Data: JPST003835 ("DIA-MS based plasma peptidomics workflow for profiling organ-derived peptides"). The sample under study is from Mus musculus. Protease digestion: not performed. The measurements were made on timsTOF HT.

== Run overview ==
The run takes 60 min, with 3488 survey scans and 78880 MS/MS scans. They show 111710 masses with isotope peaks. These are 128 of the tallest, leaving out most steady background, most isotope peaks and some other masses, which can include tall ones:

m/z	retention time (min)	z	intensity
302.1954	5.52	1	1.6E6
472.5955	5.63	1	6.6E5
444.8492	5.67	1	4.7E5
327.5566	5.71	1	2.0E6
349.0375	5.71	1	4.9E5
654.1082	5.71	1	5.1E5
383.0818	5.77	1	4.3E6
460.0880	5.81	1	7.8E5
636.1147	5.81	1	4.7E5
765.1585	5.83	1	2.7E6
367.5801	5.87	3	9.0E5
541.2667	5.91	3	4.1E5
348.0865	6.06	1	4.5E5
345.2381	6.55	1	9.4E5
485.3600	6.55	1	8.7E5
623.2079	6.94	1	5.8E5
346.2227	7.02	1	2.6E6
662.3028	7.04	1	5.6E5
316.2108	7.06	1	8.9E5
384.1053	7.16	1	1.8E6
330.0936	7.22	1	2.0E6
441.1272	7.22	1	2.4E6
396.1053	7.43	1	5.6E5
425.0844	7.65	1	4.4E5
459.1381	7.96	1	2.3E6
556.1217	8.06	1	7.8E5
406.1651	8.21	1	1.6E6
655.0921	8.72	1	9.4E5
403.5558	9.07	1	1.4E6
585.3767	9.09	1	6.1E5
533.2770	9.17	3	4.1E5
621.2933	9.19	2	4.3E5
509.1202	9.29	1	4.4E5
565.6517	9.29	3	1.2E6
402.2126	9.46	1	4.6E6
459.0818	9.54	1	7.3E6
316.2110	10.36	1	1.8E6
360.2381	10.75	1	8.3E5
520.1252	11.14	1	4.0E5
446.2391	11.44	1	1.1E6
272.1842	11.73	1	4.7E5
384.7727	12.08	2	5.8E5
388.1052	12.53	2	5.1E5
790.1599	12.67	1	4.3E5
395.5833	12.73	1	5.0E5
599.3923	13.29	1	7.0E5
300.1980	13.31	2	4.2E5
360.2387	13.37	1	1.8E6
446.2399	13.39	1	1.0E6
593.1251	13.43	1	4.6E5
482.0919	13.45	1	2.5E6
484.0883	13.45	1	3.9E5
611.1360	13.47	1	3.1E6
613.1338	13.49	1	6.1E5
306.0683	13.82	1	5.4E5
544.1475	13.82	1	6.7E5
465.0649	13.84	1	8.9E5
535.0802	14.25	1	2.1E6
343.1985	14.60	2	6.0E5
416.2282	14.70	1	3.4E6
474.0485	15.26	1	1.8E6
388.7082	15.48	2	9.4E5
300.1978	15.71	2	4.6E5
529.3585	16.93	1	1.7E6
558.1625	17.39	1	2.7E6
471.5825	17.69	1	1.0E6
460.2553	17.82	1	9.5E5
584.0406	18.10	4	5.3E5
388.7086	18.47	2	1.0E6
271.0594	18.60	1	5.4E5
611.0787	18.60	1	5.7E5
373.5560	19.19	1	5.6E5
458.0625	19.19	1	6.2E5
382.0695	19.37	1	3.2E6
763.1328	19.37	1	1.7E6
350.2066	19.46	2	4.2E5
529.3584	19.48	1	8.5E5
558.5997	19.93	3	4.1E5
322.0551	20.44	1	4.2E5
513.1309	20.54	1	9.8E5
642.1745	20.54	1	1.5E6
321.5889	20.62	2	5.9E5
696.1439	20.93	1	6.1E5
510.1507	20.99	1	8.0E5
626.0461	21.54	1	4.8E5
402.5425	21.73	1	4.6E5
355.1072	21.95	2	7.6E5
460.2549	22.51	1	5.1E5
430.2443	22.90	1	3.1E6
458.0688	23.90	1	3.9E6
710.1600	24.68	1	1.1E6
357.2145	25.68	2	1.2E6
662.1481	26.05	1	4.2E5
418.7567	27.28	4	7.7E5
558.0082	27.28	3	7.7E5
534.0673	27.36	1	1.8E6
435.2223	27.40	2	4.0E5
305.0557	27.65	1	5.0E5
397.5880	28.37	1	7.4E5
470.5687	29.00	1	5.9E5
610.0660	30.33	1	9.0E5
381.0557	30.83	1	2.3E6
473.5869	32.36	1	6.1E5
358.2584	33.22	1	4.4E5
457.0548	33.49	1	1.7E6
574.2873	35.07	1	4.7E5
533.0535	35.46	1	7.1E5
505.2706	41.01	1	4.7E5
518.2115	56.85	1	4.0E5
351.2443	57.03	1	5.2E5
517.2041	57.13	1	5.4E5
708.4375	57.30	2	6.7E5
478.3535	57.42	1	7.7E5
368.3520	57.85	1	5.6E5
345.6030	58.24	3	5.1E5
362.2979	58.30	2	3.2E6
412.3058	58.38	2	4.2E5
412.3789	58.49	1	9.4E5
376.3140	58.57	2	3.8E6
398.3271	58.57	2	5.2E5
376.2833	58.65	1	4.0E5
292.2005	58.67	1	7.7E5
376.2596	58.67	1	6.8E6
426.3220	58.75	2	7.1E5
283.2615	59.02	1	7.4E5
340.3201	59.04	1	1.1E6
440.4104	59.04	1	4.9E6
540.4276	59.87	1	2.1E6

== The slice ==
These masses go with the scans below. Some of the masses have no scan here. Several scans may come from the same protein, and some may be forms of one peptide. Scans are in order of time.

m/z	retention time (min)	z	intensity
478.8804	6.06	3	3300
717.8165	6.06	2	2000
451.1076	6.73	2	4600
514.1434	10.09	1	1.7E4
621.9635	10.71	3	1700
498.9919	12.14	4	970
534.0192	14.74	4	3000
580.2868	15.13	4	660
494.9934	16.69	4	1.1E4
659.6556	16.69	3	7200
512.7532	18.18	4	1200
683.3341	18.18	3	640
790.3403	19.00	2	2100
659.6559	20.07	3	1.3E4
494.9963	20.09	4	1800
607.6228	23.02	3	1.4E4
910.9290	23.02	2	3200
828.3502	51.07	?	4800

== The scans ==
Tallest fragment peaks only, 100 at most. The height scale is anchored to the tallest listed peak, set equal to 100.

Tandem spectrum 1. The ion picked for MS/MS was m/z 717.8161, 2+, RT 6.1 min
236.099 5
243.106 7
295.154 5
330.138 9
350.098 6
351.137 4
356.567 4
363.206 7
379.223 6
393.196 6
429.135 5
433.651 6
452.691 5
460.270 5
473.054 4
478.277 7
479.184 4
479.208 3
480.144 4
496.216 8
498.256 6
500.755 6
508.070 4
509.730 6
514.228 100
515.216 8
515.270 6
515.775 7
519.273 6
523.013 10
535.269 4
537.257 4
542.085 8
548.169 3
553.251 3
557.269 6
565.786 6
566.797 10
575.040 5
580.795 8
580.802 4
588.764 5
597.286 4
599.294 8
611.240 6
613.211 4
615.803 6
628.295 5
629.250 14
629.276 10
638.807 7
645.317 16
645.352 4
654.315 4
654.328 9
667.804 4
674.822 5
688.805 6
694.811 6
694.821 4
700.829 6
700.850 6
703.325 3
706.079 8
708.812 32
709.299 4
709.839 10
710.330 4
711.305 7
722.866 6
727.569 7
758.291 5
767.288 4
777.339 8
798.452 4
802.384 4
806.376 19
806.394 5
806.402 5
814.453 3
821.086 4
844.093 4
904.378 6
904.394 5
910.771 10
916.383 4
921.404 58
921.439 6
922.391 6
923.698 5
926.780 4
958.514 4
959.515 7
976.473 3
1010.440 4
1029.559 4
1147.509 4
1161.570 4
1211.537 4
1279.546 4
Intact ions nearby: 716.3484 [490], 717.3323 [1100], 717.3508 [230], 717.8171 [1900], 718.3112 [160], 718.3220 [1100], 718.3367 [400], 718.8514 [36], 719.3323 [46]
Fragment ions:
243.11: y2 +SH
330.14: y3 +S
514.23: y5 +PS
629.25: y6 +D
758.29: y7 +E
519.27: b4
806.38: b7 +SAE
921.40: b8 +D
509.73: b9(2+) +P
553.25: b10(2+) +S
1279.55: b12 +SS
496.22: y5-H2O
611.24: y6-H2O
904.38: b8-NH3
452.69: b8-NH3(2+)
708.81: precursor-H2O(2+)
709.30: precursor-NH3(2+)
ID: RFSQSAEDPSSSH [almost certain, 99%]
From: Seminal vesicle secretory protein 5 (Svs5, P30933)

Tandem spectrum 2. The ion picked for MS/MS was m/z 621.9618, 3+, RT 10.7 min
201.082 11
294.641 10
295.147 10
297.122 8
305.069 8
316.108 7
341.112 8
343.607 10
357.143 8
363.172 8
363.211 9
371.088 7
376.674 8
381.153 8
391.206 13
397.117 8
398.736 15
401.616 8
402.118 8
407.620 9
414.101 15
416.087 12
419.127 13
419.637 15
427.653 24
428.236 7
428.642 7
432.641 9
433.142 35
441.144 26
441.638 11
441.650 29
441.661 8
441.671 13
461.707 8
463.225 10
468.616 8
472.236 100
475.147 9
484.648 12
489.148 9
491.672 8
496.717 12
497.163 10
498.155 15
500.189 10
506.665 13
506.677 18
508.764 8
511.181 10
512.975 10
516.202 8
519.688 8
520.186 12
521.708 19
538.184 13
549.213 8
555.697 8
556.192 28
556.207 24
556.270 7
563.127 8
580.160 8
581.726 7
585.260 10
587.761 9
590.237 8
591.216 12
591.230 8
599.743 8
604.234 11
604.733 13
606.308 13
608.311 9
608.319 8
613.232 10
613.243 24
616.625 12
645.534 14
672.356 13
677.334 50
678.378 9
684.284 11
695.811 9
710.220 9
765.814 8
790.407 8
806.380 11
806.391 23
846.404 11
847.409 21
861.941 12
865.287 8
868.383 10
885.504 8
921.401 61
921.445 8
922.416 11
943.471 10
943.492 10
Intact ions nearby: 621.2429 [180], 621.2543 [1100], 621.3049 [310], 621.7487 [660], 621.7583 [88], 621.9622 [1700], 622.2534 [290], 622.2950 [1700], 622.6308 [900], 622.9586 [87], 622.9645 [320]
Relative to scan 1, this peptide measures about 429.25 Da heavier. The peaks in common include that scan's b7 and b8. Shifted by that mass: that scan's y2 to 672.36 (y6 here), y5 to 943.47 (y9 here).
Fragment ions:
672.36: y6
846.40: y8 +SS
943.47: y9 +P
472.24: y9(2+)
391.21: b3 +RFS
606.31: b5 +QS
677.33: b6 +A
806.38: b7 +E
921.40: b8 +D
463.23: y9-H2O(2+)
585.26: y11-H2O(2+)
587.76: b11-H2O(2+)
765.81: b14-NH3(2+)
363.21: a3
ID: RFSQSAEDPSSSHMGIK [highly likely, 90%]
From: Seminal vesicle secretory protein 5 (Svs5, P30933)

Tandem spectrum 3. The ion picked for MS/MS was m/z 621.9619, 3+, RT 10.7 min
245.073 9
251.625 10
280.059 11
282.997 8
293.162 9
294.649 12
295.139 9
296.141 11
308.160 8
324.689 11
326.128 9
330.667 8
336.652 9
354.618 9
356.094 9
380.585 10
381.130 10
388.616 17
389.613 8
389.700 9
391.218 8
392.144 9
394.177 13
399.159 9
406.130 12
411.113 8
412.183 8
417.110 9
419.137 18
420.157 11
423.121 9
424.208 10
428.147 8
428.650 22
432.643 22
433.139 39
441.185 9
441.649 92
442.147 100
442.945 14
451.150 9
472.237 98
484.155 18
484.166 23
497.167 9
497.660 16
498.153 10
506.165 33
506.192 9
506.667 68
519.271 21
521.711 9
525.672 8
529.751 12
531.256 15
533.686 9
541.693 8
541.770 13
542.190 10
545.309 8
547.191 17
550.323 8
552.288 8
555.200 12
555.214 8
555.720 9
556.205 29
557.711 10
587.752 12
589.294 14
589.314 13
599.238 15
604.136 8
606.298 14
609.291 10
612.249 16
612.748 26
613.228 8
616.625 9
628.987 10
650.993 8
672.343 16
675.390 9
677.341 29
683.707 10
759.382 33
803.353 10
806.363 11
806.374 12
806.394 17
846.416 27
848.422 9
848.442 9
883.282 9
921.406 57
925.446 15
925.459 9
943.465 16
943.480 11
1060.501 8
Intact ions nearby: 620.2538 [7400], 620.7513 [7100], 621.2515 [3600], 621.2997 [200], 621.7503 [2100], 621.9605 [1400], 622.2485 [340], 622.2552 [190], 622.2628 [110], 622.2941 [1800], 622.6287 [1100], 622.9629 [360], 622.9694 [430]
The same precursor as scan 2 and at about the same time. Recurring here: that scan's b5, b6, b7, b8, y6, y8, y9 and y9(2+).
Fragment ions:
293.16: y5(2+)
672.34: y6 +S
759.38: y7 +S
846.42: y8 +S
943.47: y9 +P
472.24: y9(2+)
529.75: y10(2+) +D
519.27: b4
606.30: b5 +S
677.34: b6 +A
806.37: b7 +E
921.41: b8 +D
925.46: y9-H2O
251.63: b4-NH3(2+)
294.65: b5-H2O(2+)
295.14: b5-NH3(2+)
587.75: b11-H2O(2+)
326.13: int. HMG
399.16: int. SSSH
ID: RFSQSAEDPSSSHMGIK [almost certain, 99%]
From: Seminal vesicle secretory protein 5 (Svs5, P30933)

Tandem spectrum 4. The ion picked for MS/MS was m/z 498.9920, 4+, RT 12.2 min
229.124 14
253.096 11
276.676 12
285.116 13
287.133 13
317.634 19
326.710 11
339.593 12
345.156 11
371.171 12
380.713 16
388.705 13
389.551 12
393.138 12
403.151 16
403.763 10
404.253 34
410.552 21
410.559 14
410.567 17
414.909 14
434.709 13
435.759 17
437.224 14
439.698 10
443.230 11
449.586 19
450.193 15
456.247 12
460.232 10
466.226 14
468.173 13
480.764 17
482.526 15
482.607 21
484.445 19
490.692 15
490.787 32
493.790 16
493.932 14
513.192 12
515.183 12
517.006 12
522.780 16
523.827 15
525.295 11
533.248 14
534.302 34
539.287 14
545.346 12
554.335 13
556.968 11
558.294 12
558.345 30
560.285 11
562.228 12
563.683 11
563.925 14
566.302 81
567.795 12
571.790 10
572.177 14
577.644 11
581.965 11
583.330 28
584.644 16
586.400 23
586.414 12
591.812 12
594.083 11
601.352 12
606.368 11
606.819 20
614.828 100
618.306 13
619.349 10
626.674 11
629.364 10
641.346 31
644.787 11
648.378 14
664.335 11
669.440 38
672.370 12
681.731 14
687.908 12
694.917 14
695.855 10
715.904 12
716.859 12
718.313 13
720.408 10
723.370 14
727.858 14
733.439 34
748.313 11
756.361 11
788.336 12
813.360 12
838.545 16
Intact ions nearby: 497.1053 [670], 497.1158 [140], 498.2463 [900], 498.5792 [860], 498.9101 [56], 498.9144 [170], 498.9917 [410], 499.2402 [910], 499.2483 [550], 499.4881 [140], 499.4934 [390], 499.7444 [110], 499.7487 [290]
Fragment ions:
586.40: y5
733.44: y6 +M[Oxidation]
435.76: y7(2+) +H
522.78: y9(2+) +SS
566.30: y10(2+) +S
614.83: y11(2+) +P
450.19: b4
669.44: y6-CH4SO
490.79: y9-CH4SO(2+)
534.30: y10-CH4SO(2+)
727.86: y13-H2O(2+)
345.16: b3-H2O
ID: FSQSAEDPSSSHM[Oxidation]GIKIR [highly likely, 90%]
From: Seminal vesicle secretory protein 5 (Svs5, P30933)

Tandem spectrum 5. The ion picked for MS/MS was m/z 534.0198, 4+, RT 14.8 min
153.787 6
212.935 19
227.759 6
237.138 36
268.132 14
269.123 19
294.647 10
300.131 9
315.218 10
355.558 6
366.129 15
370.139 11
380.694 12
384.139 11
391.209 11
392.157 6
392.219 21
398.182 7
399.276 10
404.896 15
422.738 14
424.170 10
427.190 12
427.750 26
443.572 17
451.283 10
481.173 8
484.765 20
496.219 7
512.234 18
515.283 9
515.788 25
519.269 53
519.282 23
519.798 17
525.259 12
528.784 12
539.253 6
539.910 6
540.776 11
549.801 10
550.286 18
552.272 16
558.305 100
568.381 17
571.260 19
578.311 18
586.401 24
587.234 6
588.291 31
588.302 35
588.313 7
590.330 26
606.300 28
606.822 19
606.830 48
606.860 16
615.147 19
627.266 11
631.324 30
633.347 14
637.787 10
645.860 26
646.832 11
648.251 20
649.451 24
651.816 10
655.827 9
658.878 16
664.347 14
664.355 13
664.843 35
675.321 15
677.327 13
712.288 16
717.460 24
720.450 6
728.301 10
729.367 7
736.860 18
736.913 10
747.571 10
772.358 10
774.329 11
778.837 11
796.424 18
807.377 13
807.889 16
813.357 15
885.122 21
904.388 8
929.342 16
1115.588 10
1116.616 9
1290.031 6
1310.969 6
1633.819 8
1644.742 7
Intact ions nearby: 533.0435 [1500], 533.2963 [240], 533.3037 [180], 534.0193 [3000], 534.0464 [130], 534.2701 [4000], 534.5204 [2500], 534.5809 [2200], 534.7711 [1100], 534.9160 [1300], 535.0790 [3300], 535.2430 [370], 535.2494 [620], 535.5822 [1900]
Relative to scan 3, this peptide measures about 269.19 Da heavier. Shared peaks include scan 3's b4, b5 and b6. Shifted by that mass, divided by the ion's charge: that scan's y5(2+) to 427.75 (y7(2+) here), y8 to 1115.59 (y10 here), y9(2+) to 606.83 (y11(2+) here), y10(2+) to 664.35 (y12(2+) here).
Fragment ions:
586.40: y5
427.75: y7(2+) +HM
1115.59: y10 +SSS
558.31: y10(2+)
606.83: y11(2+) +P
404.90: y11(3+)
664.35: y12(2+) +D
807.89: y15(2+) +SAE
391.21: b3 +RFS
519.27: b4 +Q
606.30: b5 +S
677.33: b6 +A
774.33: b14(2+)
399.28: y3-NH3
655.83: y12-NH3(2+)
588.29: b5-H2O
294.65: b5-H2O(2+)
904.39: b8-NH3
ID: RFSQSAEDPSSSHMGIKIR [almost certain, 99%]
From: Seminal vesicle secretory protein 5 (Svs5, P30933)

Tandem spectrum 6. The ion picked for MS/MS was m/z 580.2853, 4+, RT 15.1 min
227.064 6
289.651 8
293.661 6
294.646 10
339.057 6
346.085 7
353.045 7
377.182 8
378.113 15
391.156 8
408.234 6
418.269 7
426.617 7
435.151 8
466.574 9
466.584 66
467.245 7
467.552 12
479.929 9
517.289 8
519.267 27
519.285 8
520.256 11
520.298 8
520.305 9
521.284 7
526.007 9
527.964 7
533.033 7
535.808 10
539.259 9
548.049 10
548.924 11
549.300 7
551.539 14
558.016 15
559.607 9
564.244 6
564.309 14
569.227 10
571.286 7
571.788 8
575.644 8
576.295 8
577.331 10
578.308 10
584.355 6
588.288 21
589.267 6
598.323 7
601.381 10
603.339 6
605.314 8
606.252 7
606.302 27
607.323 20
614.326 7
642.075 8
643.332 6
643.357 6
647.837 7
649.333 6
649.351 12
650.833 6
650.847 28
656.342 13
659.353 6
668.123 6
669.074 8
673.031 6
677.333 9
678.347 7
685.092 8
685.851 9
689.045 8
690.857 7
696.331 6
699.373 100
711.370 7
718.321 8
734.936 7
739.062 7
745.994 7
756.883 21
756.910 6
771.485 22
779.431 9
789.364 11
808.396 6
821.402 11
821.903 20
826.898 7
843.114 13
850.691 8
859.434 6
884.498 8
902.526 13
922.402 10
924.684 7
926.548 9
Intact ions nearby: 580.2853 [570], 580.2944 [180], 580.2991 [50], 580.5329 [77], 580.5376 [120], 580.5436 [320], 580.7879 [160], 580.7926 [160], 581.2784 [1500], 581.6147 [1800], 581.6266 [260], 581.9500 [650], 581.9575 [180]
Against scan 5, the neutral mass is about 185.06 Da heavier. The peaks in common include scan 5's b4, b5 and b6. Shifted by that mass, divided by the ion's charge: that scan's y10(2+) to 650.85 (y13(2+) here), y11(2+) to 699.37 (y14(2+) here), y11(3+) to 466.58 (y14(3+) here), y12(2+) to 756.88 (y15(2+) here).
Fragment ions:
601.38: y6
771.49: y8 +GI
902.53: y9 +M
520.30: y10(2+) +H
607.32: y12(2+) +SS
650.85: y13(2+) +S
699.37: y14(2+) +P
466.58: y14(3+)
756.88: y15(2+) +D
821.40: y16(2+) +E
519.27: b4
606.30: b5 +S
677.33: b6 +A
584.36: y6-NH3
598.32: y12-H2O(2+)
690.86: y14-NH3(2+)
588.29: b5-H2O
589.27: b5-NH3
294.65: b5-H2O(2+)
789.36: b7-NH3
578.31: a5
821.90: y16(2+) iso1
ID: RFSQSAEDPSSSHMGIKIRAGG [almost certain, 99%]
From: Seminal vesicle secretory protein 5 (Svs5, P30933)

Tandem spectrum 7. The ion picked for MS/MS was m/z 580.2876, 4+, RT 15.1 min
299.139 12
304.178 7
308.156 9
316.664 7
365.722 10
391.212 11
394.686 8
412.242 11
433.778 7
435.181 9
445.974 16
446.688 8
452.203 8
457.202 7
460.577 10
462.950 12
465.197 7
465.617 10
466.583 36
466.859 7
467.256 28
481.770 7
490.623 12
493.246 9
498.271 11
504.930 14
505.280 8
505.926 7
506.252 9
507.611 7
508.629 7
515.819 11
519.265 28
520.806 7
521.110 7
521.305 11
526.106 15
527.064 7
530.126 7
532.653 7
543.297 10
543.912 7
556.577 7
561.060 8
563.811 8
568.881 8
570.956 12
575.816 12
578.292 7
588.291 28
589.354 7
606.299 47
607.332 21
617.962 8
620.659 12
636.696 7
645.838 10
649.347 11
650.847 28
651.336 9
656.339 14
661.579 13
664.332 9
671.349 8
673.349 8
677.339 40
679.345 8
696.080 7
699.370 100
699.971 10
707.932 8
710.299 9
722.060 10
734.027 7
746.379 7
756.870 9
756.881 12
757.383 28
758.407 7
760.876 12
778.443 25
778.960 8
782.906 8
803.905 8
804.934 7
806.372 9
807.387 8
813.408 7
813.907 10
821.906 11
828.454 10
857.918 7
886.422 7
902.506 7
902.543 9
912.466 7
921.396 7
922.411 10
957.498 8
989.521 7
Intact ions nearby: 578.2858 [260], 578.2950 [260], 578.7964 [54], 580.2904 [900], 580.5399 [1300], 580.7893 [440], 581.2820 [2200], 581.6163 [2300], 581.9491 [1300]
Same precursor as scan 6 and at about the same time. The peaks in common include scan 6's b4, b5, b6, y12(2+), y13(2+), y14(2+), y14(3+) and y15(2+).
Fragment ions:
563.81: y11(2+)
607.33: y12(2+) +S
650.85: y13(2+) +S
699.37: y14(2+) +P
466.58: y14(3+)
756.88: y15(2+) +D
504.93: y15(3+)
304.18: b2 +RF
391.21: b3 +S
519.27: b4 +Q
606.30: b5 +S
677.34: b6 +A
806.37: b7 +E
921.40: b8 +D
588.29: b5-H2O
394.69: b7-H2O(2+)
452.20: b8-H2O(2+)
649.35: a6
ID: RFSQSAEDPSSSHMGIKIRAGG [highly likely, 90%]
From: Seminal vesicle secretory protein 5 (Svs5, P30933)

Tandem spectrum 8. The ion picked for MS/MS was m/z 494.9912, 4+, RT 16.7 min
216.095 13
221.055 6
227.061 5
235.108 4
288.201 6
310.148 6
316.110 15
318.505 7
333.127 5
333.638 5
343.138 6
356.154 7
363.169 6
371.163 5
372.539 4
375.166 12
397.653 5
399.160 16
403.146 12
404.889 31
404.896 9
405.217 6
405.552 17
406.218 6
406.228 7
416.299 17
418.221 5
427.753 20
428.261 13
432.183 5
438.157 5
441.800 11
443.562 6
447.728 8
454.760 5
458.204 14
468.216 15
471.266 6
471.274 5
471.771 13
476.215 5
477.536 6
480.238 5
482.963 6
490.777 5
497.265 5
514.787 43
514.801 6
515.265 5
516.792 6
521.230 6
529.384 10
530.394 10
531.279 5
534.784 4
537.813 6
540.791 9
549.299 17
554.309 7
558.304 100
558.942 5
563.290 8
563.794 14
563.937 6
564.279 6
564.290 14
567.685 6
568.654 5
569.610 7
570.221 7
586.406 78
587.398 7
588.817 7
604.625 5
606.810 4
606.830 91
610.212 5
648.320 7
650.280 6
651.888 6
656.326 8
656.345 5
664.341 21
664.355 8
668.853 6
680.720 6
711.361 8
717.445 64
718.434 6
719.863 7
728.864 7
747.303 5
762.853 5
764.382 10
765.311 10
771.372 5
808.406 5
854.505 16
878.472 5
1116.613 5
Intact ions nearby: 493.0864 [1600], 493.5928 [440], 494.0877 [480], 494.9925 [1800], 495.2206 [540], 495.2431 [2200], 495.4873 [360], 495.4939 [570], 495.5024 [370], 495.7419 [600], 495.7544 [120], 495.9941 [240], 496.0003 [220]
Against scan 4, this peptide measures about 16.00 Da lighter. The peaks in common include scan 4's y5. Moved by the same mass, divided by the ion's charge: scan 4's y6 to 717.45, y7(2+) to 427.75, y9(2+) to 514.79, y10(2+) to 558.30, y11(2+) to 606.83.
Fragment ions:
288.20: y2 +IR
416.30: y3 +K
529.38: y4 +I
586.41: y5 +G
717.45: y6 +M
854.51: y7 +H
427.75: y7(2+)
471.27: y8(2+) +S
514.79: y9(2+) +S
558.30: y10(2+) +S
372.54: y10(3+)
606.83: y11(2+) +P
404.89: y11(3+)
664.34: y12(2+) +D
728.86: y13(2+) +E
764.38: y14(2+) +A
235.11: b2 +FS
363.17: b3 +Q
521.23: b5 +SA
650.28: b6 +E
765.31: b7 +D
549.30: y10-H2O(2+)
719.86: y13-H2O(2+)
432.18: b4-H2O
747.30: b7-H2O
399.16: int. SSSH
403.15: int. SAED
ID: FSQSAEDPSSSHMGIKIR [almost certain, 99%]
From: Seminal vesicle secretory protein 5 (Svs5, P30933)

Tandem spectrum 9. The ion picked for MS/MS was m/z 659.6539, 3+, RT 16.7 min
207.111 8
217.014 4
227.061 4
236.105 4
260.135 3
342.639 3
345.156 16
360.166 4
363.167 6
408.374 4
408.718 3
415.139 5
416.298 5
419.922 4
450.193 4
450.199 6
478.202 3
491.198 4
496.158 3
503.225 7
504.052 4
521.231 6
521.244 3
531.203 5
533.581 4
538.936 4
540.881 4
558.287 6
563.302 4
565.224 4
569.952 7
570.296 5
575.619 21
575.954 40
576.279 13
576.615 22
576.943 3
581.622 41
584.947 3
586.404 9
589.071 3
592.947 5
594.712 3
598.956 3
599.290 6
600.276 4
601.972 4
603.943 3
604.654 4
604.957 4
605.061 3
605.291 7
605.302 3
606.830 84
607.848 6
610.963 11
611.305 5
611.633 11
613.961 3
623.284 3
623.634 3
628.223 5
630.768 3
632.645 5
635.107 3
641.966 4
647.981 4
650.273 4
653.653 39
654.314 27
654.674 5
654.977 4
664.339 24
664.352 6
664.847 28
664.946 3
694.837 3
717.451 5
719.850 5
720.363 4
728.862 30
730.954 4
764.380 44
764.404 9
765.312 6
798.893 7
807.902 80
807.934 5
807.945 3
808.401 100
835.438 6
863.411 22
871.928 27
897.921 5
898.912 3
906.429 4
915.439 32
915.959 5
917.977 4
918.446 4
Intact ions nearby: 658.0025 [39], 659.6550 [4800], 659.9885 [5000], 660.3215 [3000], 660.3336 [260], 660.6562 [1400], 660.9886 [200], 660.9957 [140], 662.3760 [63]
The same neutral mass as scan 8, in a different charge state and at about the same time. Shared peaks include that scan's b7, y3, y5, y6, y11(2+), y12(2+), y13(2+) and y14(2+).
Fragment ions:
416.30: y3 +KIR
586.40: y5 +GI
717.45: y6 +M
606.83: y11(2+)
664.34: y12(2+) +D
728.86: y13(2+) +E
764.38: y14(2+) +A
807.90: y15(2+) +S
538.94: y15(3+)
871.93: y16(2+) +Q
581.62: y16(3+)
915.44: y17(2+) +S
363.17: b3 +FSQ
450.20: b4 +S
521.23: b5 +A
650.27: b6 +E
765.31: b7 +D
630.77: b12(2+)
719.85: y13-H2O(2+)
720.36: y13-NH3(2+)
798.89: y15-H2O(2+)
863.41: y16-NH3(2+)
906.43: y17-H2O(2+)
345.16: b3-H2O
503.23: b5-H2O
207.11: a2
653.65: precursor-H2O(3+)
664.85: y12(2+) iso1
808.40: y15(2+) iso1
ID: FSQSAEDPSSSHMGIKIR [almost certain, 99%]
From: Seminal vesicle secretory protein 5 (Svs5, P30933)

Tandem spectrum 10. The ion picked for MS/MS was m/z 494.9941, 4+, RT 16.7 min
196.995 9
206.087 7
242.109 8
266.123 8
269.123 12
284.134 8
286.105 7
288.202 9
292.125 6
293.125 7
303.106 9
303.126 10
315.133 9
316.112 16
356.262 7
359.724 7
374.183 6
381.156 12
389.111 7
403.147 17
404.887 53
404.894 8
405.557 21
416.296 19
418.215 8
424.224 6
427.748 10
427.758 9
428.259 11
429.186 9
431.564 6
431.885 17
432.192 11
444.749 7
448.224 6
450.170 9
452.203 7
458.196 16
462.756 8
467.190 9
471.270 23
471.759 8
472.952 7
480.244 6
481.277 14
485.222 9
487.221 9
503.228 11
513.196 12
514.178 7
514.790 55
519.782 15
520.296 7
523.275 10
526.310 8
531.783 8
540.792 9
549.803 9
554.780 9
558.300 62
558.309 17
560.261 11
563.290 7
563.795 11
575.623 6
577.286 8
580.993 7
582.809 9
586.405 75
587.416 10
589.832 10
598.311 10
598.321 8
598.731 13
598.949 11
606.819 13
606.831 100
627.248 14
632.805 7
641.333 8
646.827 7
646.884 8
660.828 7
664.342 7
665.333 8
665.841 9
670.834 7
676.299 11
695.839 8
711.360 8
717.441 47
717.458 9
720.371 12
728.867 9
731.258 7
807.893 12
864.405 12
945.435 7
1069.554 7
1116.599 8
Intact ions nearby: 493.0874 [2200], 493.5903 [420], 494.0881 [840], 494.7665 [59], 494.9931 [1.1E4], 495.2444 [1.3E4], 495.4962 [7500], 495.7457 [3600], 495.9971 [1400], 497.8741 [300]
The same neutral mass as scan 9, in a different charge state and at about the same time. Shared peaks include scan 9's y3, y5, y6, y11(2+), y12(2+), y13(2+) and y15(2+).
Fragment ions:
288.20: y2 +IR
416.30: y3 +K
586.41: y5 +GI
717.44: y6 +M
427.76: y7(2+) +H
471.27: y8(2+) +S
514.79: y9(2+) +S
558.30: y10(2+) +S
606.83: y11(2+) +P
404.89: y11(3+)
664.34: y12(2+) +D
728.87: y13(2+) +E
807.89: y15(2+) +SA
462.76: y8-NH3(2+)
598.32: y11-NH3(2+)
432.19: b4-H2O
503.23: b5-H2O
303.13: int. SQS
316.11: int. AED
403.15: int. SAED
ID: FSQSAEDPSSSHMGIKIR [almost certain, 99%]
From: Seminal vesicle secretory protein 5 (Svs5, P30933)

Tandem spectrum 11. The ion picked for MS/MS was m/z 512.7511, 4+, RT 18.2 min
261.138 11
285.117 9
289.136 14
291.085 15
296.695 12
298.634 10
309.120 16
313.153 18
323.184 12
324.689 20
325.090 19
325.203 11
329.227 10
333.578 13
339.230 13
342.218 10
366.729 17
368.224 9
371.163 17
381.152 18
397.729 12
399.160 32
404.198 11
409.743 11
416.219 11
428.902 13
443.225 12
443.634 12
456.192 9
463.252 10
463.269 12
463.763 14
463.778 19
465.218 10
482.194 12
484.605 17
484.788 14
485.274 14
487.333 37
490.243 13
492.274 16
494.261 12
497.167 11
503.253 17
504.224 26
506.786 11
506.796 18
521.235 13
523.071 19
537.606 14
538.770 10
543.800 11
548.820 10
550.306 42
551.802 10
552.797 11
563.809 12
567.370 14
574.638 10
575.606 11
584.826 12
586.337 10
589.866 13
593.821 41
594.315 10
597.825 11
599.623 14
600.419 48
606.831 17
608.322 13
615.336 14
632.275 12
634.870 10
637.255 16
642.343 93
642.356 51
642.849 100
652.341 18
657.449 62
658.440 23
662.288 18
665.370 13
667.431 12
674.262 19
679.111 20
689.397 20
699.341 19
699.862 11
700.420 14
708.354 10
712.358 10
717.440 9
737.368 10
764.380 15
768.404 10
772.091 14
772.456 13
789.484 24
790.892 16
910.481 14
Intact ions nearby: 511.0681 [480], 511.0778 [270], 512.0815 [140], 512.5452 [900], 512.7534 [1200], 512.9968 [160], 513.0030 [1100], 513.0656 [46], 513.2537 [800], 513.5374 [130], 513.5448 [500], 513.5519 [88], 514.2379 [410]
Relative to scan 10, the neutral mass is about 71.03 Da heavier. Shifted by that mass, divided by the ion's charge: that scan's y3 to 487.33 (y4 here), y7(2+) to 463.27 (y8(2+) here), y8(2+) to 506.79 (y9(2+) here), y9(2+) to 550.31 (y10(2+) here), y10(2+) to 593.82 (y11(2+) here).
Fragment ions:
487.33: y4
600.42: y5 +I
657.45: y6 +G
329.23: y6(2+)
463.27: y8(2+) +HM
506.79: y9(2+) +S
550.31: y10(2+) +S
593.82: y11(2+) +S
642.34: y12(2+) +P
699.86: y13(2+) +D
764.38: y14(2+) +E
521.24: b5
342.22: y3-NH3
584.83: y11-H2O(2+)
790.89: y15-H2O(2+)
632.28: b6-H2O
399.16: int. SSSH
642.85: y12(2+) iso1
ID: FSQSAEDPSSSHMGIKIRA [almost certain, 99%]
From: Seminal vesicle secretory protein 5 (Svs5, P30933)

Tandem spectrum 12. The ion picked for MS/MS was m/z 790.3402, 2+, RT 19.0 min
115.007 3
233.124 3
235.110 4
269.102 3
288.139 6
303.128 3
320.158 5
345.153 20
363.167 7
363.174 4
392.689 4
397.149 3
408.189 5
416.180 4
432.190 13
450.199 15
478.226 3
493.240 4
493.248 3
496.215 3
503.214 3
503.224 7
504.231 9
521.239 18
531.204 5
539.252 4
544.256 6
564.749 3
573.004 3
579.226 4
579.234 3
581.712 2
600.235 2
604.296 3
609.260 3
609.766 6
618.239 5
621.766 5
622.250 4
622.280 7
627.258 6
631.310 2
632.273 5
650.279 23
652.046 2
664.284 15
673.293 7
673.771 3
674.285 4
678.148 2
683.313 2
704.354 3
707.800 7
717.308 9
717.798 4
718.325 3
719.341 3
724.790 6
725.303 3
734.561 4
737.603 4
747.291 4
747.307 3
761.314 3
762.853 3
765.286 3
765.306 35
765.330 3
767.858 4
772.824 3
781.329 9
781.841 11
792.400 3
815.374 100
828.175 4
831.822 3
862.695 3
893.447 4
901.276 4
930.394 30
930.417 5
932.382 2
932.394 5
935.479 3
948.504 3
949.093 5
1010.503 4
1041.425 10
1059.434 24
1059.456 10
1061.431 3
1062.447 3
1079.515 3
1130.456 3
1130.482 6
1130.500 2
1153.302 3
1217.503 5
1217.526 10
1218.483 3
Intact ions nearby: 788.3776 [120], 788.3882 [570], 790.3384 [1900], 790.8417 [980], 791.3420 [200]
Against scan 8, this peptide measures about 397.27 Da lighter. The peaks in common include scan 8's b2, b3, b5, b6 and b7. Shifted by that mass, divided by the ion's charge: scan 8's y11(2+) to 408.19 (y8(2+) here).
Fragment ions:
320.16: y3 +MGI
544.26: y5 +SH
718.33: y7 +SS
815.37: y8 +P
408.19: y8(2+)
930.39: y9 +D
1059.43: y10 +E
1130.48: y11 +A
1217.50: y12 +S
609.26: y12(2+)
673.29: y13(2+) +Q
235.11: b2 +FS
363.17: b3 +Q
450.20: b4 +S
521.24: b5 +A
650.28: b6 +E
765.31: b7 +D
724.79: b14(2+)
1041.43: y10-H2O
664.28: y13-H2O(2+)
707.80: y14-H2O(2+)
345.15: b3-H2O
432.19: b4-H2O
503.22: b5-H2O
632.27: b6-H2O
747.29: b7-H2O
621.77: b12-H2O(2+)
622.25: b12-NH3(2+)
493.24: a5
622.28: a6
781.33: precursor-H2O(2+)
303.13: int. SQS
416.18: int. QSAE
496.22: int. PSSSH
627.26: int. PSSSHM
ID: FSQSAEDPSSSHMGI [almost certain, 99%]
From: Seminal vesicle secretory protein 5 (Svs5, P30933)

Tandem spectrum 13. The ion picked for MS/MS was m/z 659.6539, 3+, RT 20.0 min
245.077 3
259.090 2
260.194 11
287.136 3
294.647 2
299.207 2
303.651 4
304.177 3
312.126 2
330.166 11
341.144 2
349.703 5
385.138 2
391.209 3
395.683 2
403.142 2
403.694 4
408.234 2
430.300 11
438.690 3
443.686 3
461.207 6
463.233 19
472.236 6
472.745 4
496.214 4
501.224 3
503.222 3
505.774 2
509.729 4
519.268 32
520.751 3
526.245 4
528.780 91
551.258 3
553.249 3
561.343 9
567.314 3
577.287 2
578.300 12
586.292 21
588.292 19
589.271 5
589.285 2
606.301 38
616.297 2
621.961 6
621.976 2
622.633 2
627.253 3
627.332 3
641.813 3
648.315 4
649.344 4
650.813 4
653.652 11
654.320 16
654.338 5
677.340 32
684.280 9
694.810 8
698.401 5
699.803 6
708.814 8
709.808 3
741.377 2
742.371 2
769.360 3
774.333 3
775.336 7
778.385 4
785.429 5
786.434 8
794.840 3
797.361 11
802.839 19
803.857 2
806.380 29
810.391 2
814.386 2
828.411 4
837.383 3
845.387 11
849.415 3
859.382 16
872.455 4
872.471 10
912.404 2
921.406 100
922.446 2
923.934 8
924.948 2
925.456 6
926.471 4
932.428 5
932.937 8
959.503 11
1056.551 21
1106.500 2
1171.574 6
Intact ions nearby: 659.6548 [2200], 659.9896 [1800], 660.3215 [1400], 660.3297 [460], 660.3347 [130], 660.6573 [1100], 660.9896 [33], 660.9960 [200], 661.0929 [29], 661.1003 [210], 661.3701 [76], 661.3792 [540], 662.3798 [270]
Against scan 3, the neutral mass is about 113.08 Da heavier. The peaks in common include scan 3's b4, b5, b6, b7 and b8. Moved by the same mass, divided by the ion's charge: that scan's y5(2+) to 349.70 (y6(2+) here), y6 to 785.43 (y7 here), y7 to 872.47 (y8 here), y8 to 959.50 (y9 here), y9 to 1056.55 (y10 here).
Fragment ions:
260.19: y2 +KI
430.30: y4 +GI
561.34: y5 +M
698.40: y6 +H
349.70: y6(2+)
785.43: y7 +S
872.47: y8 +S
959.50: y9 +S
1056.55: y10 +P
528.78: y10(2+)
1171.57: y11 +D
586.29: y11(2+)
650.81: y12(2+) +E
837.38: y16(2+)
304.18: b2 +RF
391.21: b3 +S
519.27: b4 +Q
606.30: b5 +S
303.65: b5(2+)
677.34: b6 +A
806.38: b7 +E
403.69: b7(2+)
921.41: b8 +D
461.21: b8(2+)
509.73: b9(2+) +P
553.25: b10(2+) +S
708.81: b13(2+) +SSH
774.33: b14(2+) +M
802.84: b15(2+) +G
859.38: b16(2+) +I
577.29: y11-H2O(2+)
641.81: y12-H2O(2+)
588.29: b5-H2O
589.27: b5-NH3
294.65: b5-H2O(2+)
330.17: b6-H2O(2+)
501.22: b9-NH3(2+)
699.80: b13-H2O(2+)
578.30: a5
649.34: a6
778.39: a7
653.65: precursor-H2O(3+)
245.08: int. ED
287.14: int. QSA
299.21: int. GIK
496.21: int. PSSSH
627.25: int. PSSSHM
ID: RFSQSAEDPSSSHMGIKI [almost certain, 99%]
From: Seminal vesicle secretory protein 5 (Svs5, P30933)

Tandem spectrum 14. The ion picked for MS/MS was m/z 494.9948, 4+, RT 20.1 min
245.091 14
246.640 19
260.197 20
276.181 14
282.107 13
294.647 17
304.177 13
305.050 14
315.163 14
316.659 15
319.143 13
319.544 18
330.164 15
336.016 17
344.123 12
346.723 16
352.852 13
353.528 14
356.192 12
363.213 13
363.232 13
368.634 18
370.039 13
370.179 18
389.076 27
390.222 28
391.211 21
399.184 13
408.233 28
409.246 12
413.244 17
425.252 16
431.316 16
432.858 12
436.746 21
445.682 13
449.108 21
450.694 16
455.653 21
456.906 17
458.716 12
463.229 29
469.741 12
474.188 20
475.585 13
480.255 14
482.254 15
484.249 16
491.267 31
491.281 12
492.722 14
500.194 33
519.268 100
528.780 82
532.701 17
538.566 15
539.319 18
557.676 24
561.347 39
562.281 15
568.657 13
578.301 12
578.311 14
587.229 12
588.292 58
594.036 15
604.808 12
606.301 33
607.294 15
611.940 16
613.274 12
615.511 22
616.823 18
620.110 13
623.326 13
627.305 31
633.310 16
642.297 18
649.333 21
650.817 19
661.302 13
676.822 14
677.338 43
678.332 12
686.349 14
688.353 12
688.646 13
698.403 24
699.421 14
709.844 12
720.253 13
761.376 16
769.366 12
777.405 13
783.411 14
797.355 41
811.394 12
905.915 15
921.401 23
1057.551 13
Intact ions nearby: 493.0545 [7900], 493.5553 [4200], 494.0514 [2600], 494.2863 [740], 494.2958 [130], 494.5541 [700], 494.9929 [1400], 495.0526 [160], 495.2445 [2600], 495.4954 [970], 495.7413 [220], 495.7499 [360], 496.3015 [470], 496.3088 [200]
The same neutral mass as scan 13, in a different charge state and at about the same time. The peaks in common include scan 13's b5, b6, b8, y2, y5, y6, y10(2+) and y12(2+).
Fragment ions:
260.20: y2 +KI
561.35: y5 +MGI
698.40: y6 +H
480.26: y9(2+) +SSS
528.78: y10(2+) +P
352.85: y10(3+)
650.82: y12(2+) +ED
304.18: b2 +RF
391.21: b3 +S
519.27: b4 +Q
606.30: b5 +S
677.34: b6 +A
921.40: b8 +ED
642.30: y12-NH3(2+)
588.29: b5-H2O
294.65: b5-H2O(2+)
330.16: b6-H2O(2+)
276.18: a2
363.21: a3
578.30: a5
ID: RFSQSAEDPSSSHMGIKI [almost certain, 99%]
From: Seminal vesicle secretory protein 5 (Svs5, P30933)

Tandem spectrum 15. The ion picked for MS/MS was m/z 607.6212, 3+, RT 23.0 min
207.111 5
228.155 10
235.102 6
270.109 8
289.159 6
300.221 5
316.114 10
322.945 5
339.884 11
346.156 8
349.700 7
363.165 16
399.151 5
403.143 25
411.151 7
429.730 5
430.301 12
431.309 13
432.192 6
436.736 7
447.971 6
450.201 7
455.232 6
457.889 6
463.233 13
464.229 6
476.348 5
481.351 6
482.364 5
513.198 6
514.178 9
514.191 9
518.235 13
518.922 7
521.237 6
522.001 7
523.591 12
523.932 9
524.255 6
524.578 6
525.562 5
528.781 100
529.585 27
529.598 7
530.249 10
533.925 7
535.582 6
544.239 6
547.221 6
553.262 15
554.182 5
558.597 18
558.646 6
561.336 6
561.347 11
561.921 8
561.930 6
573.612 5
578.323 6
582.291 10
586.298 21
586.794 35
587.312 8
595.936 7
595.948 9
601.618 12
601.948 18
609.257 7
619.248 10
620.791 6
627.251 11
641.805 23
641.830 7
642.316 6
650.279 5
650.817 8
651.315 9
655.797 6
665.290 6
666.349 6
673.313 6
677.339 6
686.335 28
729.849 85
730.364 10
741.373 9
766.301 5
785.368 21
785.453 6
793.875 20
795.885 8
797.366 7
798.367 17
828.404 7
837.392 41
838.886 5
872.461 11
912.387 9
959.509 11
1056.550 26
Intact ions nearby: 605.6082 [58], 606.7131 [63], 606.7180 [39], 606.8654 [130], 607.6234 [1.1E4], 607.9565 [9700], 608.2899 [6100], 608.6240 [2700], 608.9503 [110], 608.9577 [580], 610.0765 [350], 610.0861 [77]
Relative to scan 8, this peptide measures about 156.09 Da lighter. Shared peaks include that scan's b3, b5 and b6. Shifted by that mass, divided by the ion's charge: that scan's y5 to 430.30 (y4 here), y6 to 561.35 (y5 here), y7(2+) to 349.70 (y6(2+) here), y9(2+) to 436.74 (y8(2+) here), y11(2+) to 528.78 (y10(2+) here).
Fragment ions:
430.30: y4
561.35: y5 +M
349.70: y6(2+) +H
872.46: y8 +SS
436.74: y8(2+)
959.51: y9 +S
1056.55: y10 +P
528.78: y10(2+)
586.30: y11(2+) +D
650.82: y12(2+) +E
686.34: y13(2+) +A
729.85: y14(2+) +S
793.88: y15(2+) +Q
529.59: y15(3+)
837.39: y16(2+) +S
558.60: y16(3+)
363.17: b3 +FSQ
450.20: b4 +S
521.24: b5 +A
650.28: b6 +E
641.81: y12-H2O(2+)
677.34: y13-H2O(2+)
785.37: y15-NH3(2+)
828.40: y16-H2O(2+)
432.19: b4-H2O
207.11: a2
601.62: precursor-H2O(3+)
601.95: precursor-NH3(3+)
316.11: int. AED
403.14: int. SAED
651.32: y12(2+) iso1
ID: FSQSAEDPSSSHMGIKI [almost certain, 99%]
From: Seminal vesicle secretory protein 5 (Svs5, P30933)

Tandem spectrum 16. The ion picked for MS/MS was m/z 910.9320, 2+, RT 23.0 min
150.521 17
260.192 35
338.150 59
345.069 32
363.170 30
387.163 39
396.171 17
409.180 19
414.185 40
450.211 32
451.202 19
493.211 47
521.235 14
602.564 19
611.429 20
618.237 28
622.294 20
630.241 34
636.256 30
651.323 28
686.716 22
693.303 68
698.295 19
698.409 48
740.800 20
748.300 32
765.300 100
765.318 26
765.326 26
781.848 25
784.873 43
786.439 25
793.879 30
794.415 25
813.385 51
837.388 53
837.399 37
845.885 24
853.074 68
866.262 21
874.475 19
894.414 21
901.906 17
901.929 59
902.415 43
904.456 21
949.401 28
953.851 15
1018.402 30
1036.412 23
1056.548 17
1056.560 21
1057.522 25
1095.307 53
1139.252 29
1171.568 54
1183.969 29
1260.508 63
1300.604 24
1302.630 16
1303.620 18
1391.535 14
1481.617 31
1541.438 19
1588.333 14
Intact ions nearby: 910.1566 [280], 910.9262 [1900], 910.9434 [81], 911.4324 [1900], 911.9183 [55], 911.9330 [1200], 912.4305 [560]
The same neutral mass as scan 15, in a different charge state and at about the same time. Recurring here: that scan's b3, b5, y10, y15(2+) and y16(2+).
Fragment ions:
260.19: y2 +KI
698.41: y6
1056.55: y10
1171.57: y11 +D
1300.60: y12 +E
793.88: y15(2+) +QSA
837.40: y16(2+) +S
363.17: b3 +FSQ
521.24: b5 +SA
765.30: b7 +ED
949.40: b9 +PS
1036.41: b10 +S
1260.51: b12 +SH
1391.54: b13 +M
784.87: y15-H2O(2+)
1018.40: b10-H2O
901.93: precursor-H2O(2+)
902.42: precursor-NH3(2+)
ID: FSQSAEDPSSSHMGIKI [almost certain, 99%]
From: Seminal vesicle secretory protein 5 (Svs5, P30933)

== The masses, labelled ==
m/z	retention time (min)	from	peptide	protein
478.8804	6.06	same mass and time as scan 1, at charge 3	RFSQSAEDPSSSH	Svs5
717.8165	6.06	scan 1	RFSQSAEDPSSSH	Svs5
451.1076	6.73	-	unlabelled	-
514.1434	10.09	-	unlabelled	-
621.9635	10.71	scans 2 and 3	RFSQSAEDPSSSHMGIK	Svs5
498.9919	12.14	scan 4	FSQSAEDPSSSHM[Oxidation]GIKIR	Svs5
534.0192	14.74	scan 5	RFSQSAEDPSSSHMGIKIR	Svs5
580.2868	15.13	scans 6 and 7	RFSQSAEDPSSSHMGIKIRAGG	Svs5
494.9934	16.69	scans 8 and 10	FSQSAEDPSSSHMGIKIR	Svs5
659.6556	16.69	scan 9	FSQSAEDPSSSHMGIKIR	Svs5
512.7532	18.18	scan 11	FSQSAEDPSSSHMGIKIRA	Svs5
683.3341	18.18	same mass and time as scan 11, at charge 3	FSQSAEDPSSSHMGIKIRA	Svs5
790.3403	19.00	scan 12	FSQSAEDPSSSHMGI	Svs5
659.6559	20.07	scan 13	RFSQSAEDPSSSHMGIKI	Svs5
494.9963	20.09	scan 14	RFSQSAEDPSSSHMGIKI	Svs5
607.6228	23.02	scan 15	FSQSAEDPSSSHMGIKI	Svs5
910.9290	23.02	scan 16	FSQSAEDPSSSHMGIKI	Svs5
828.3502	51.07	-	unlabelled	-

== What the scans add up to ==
- Scans 1, 2, 3, 4, 5, 6, 7, 8, 9, 10, 11, 12, 13, 14, 15 and 16: 9 peptides of Seminal vesicle secretory protein 5 (Svs5, P30933). These scans cover residues 25-46 of its 122 residues.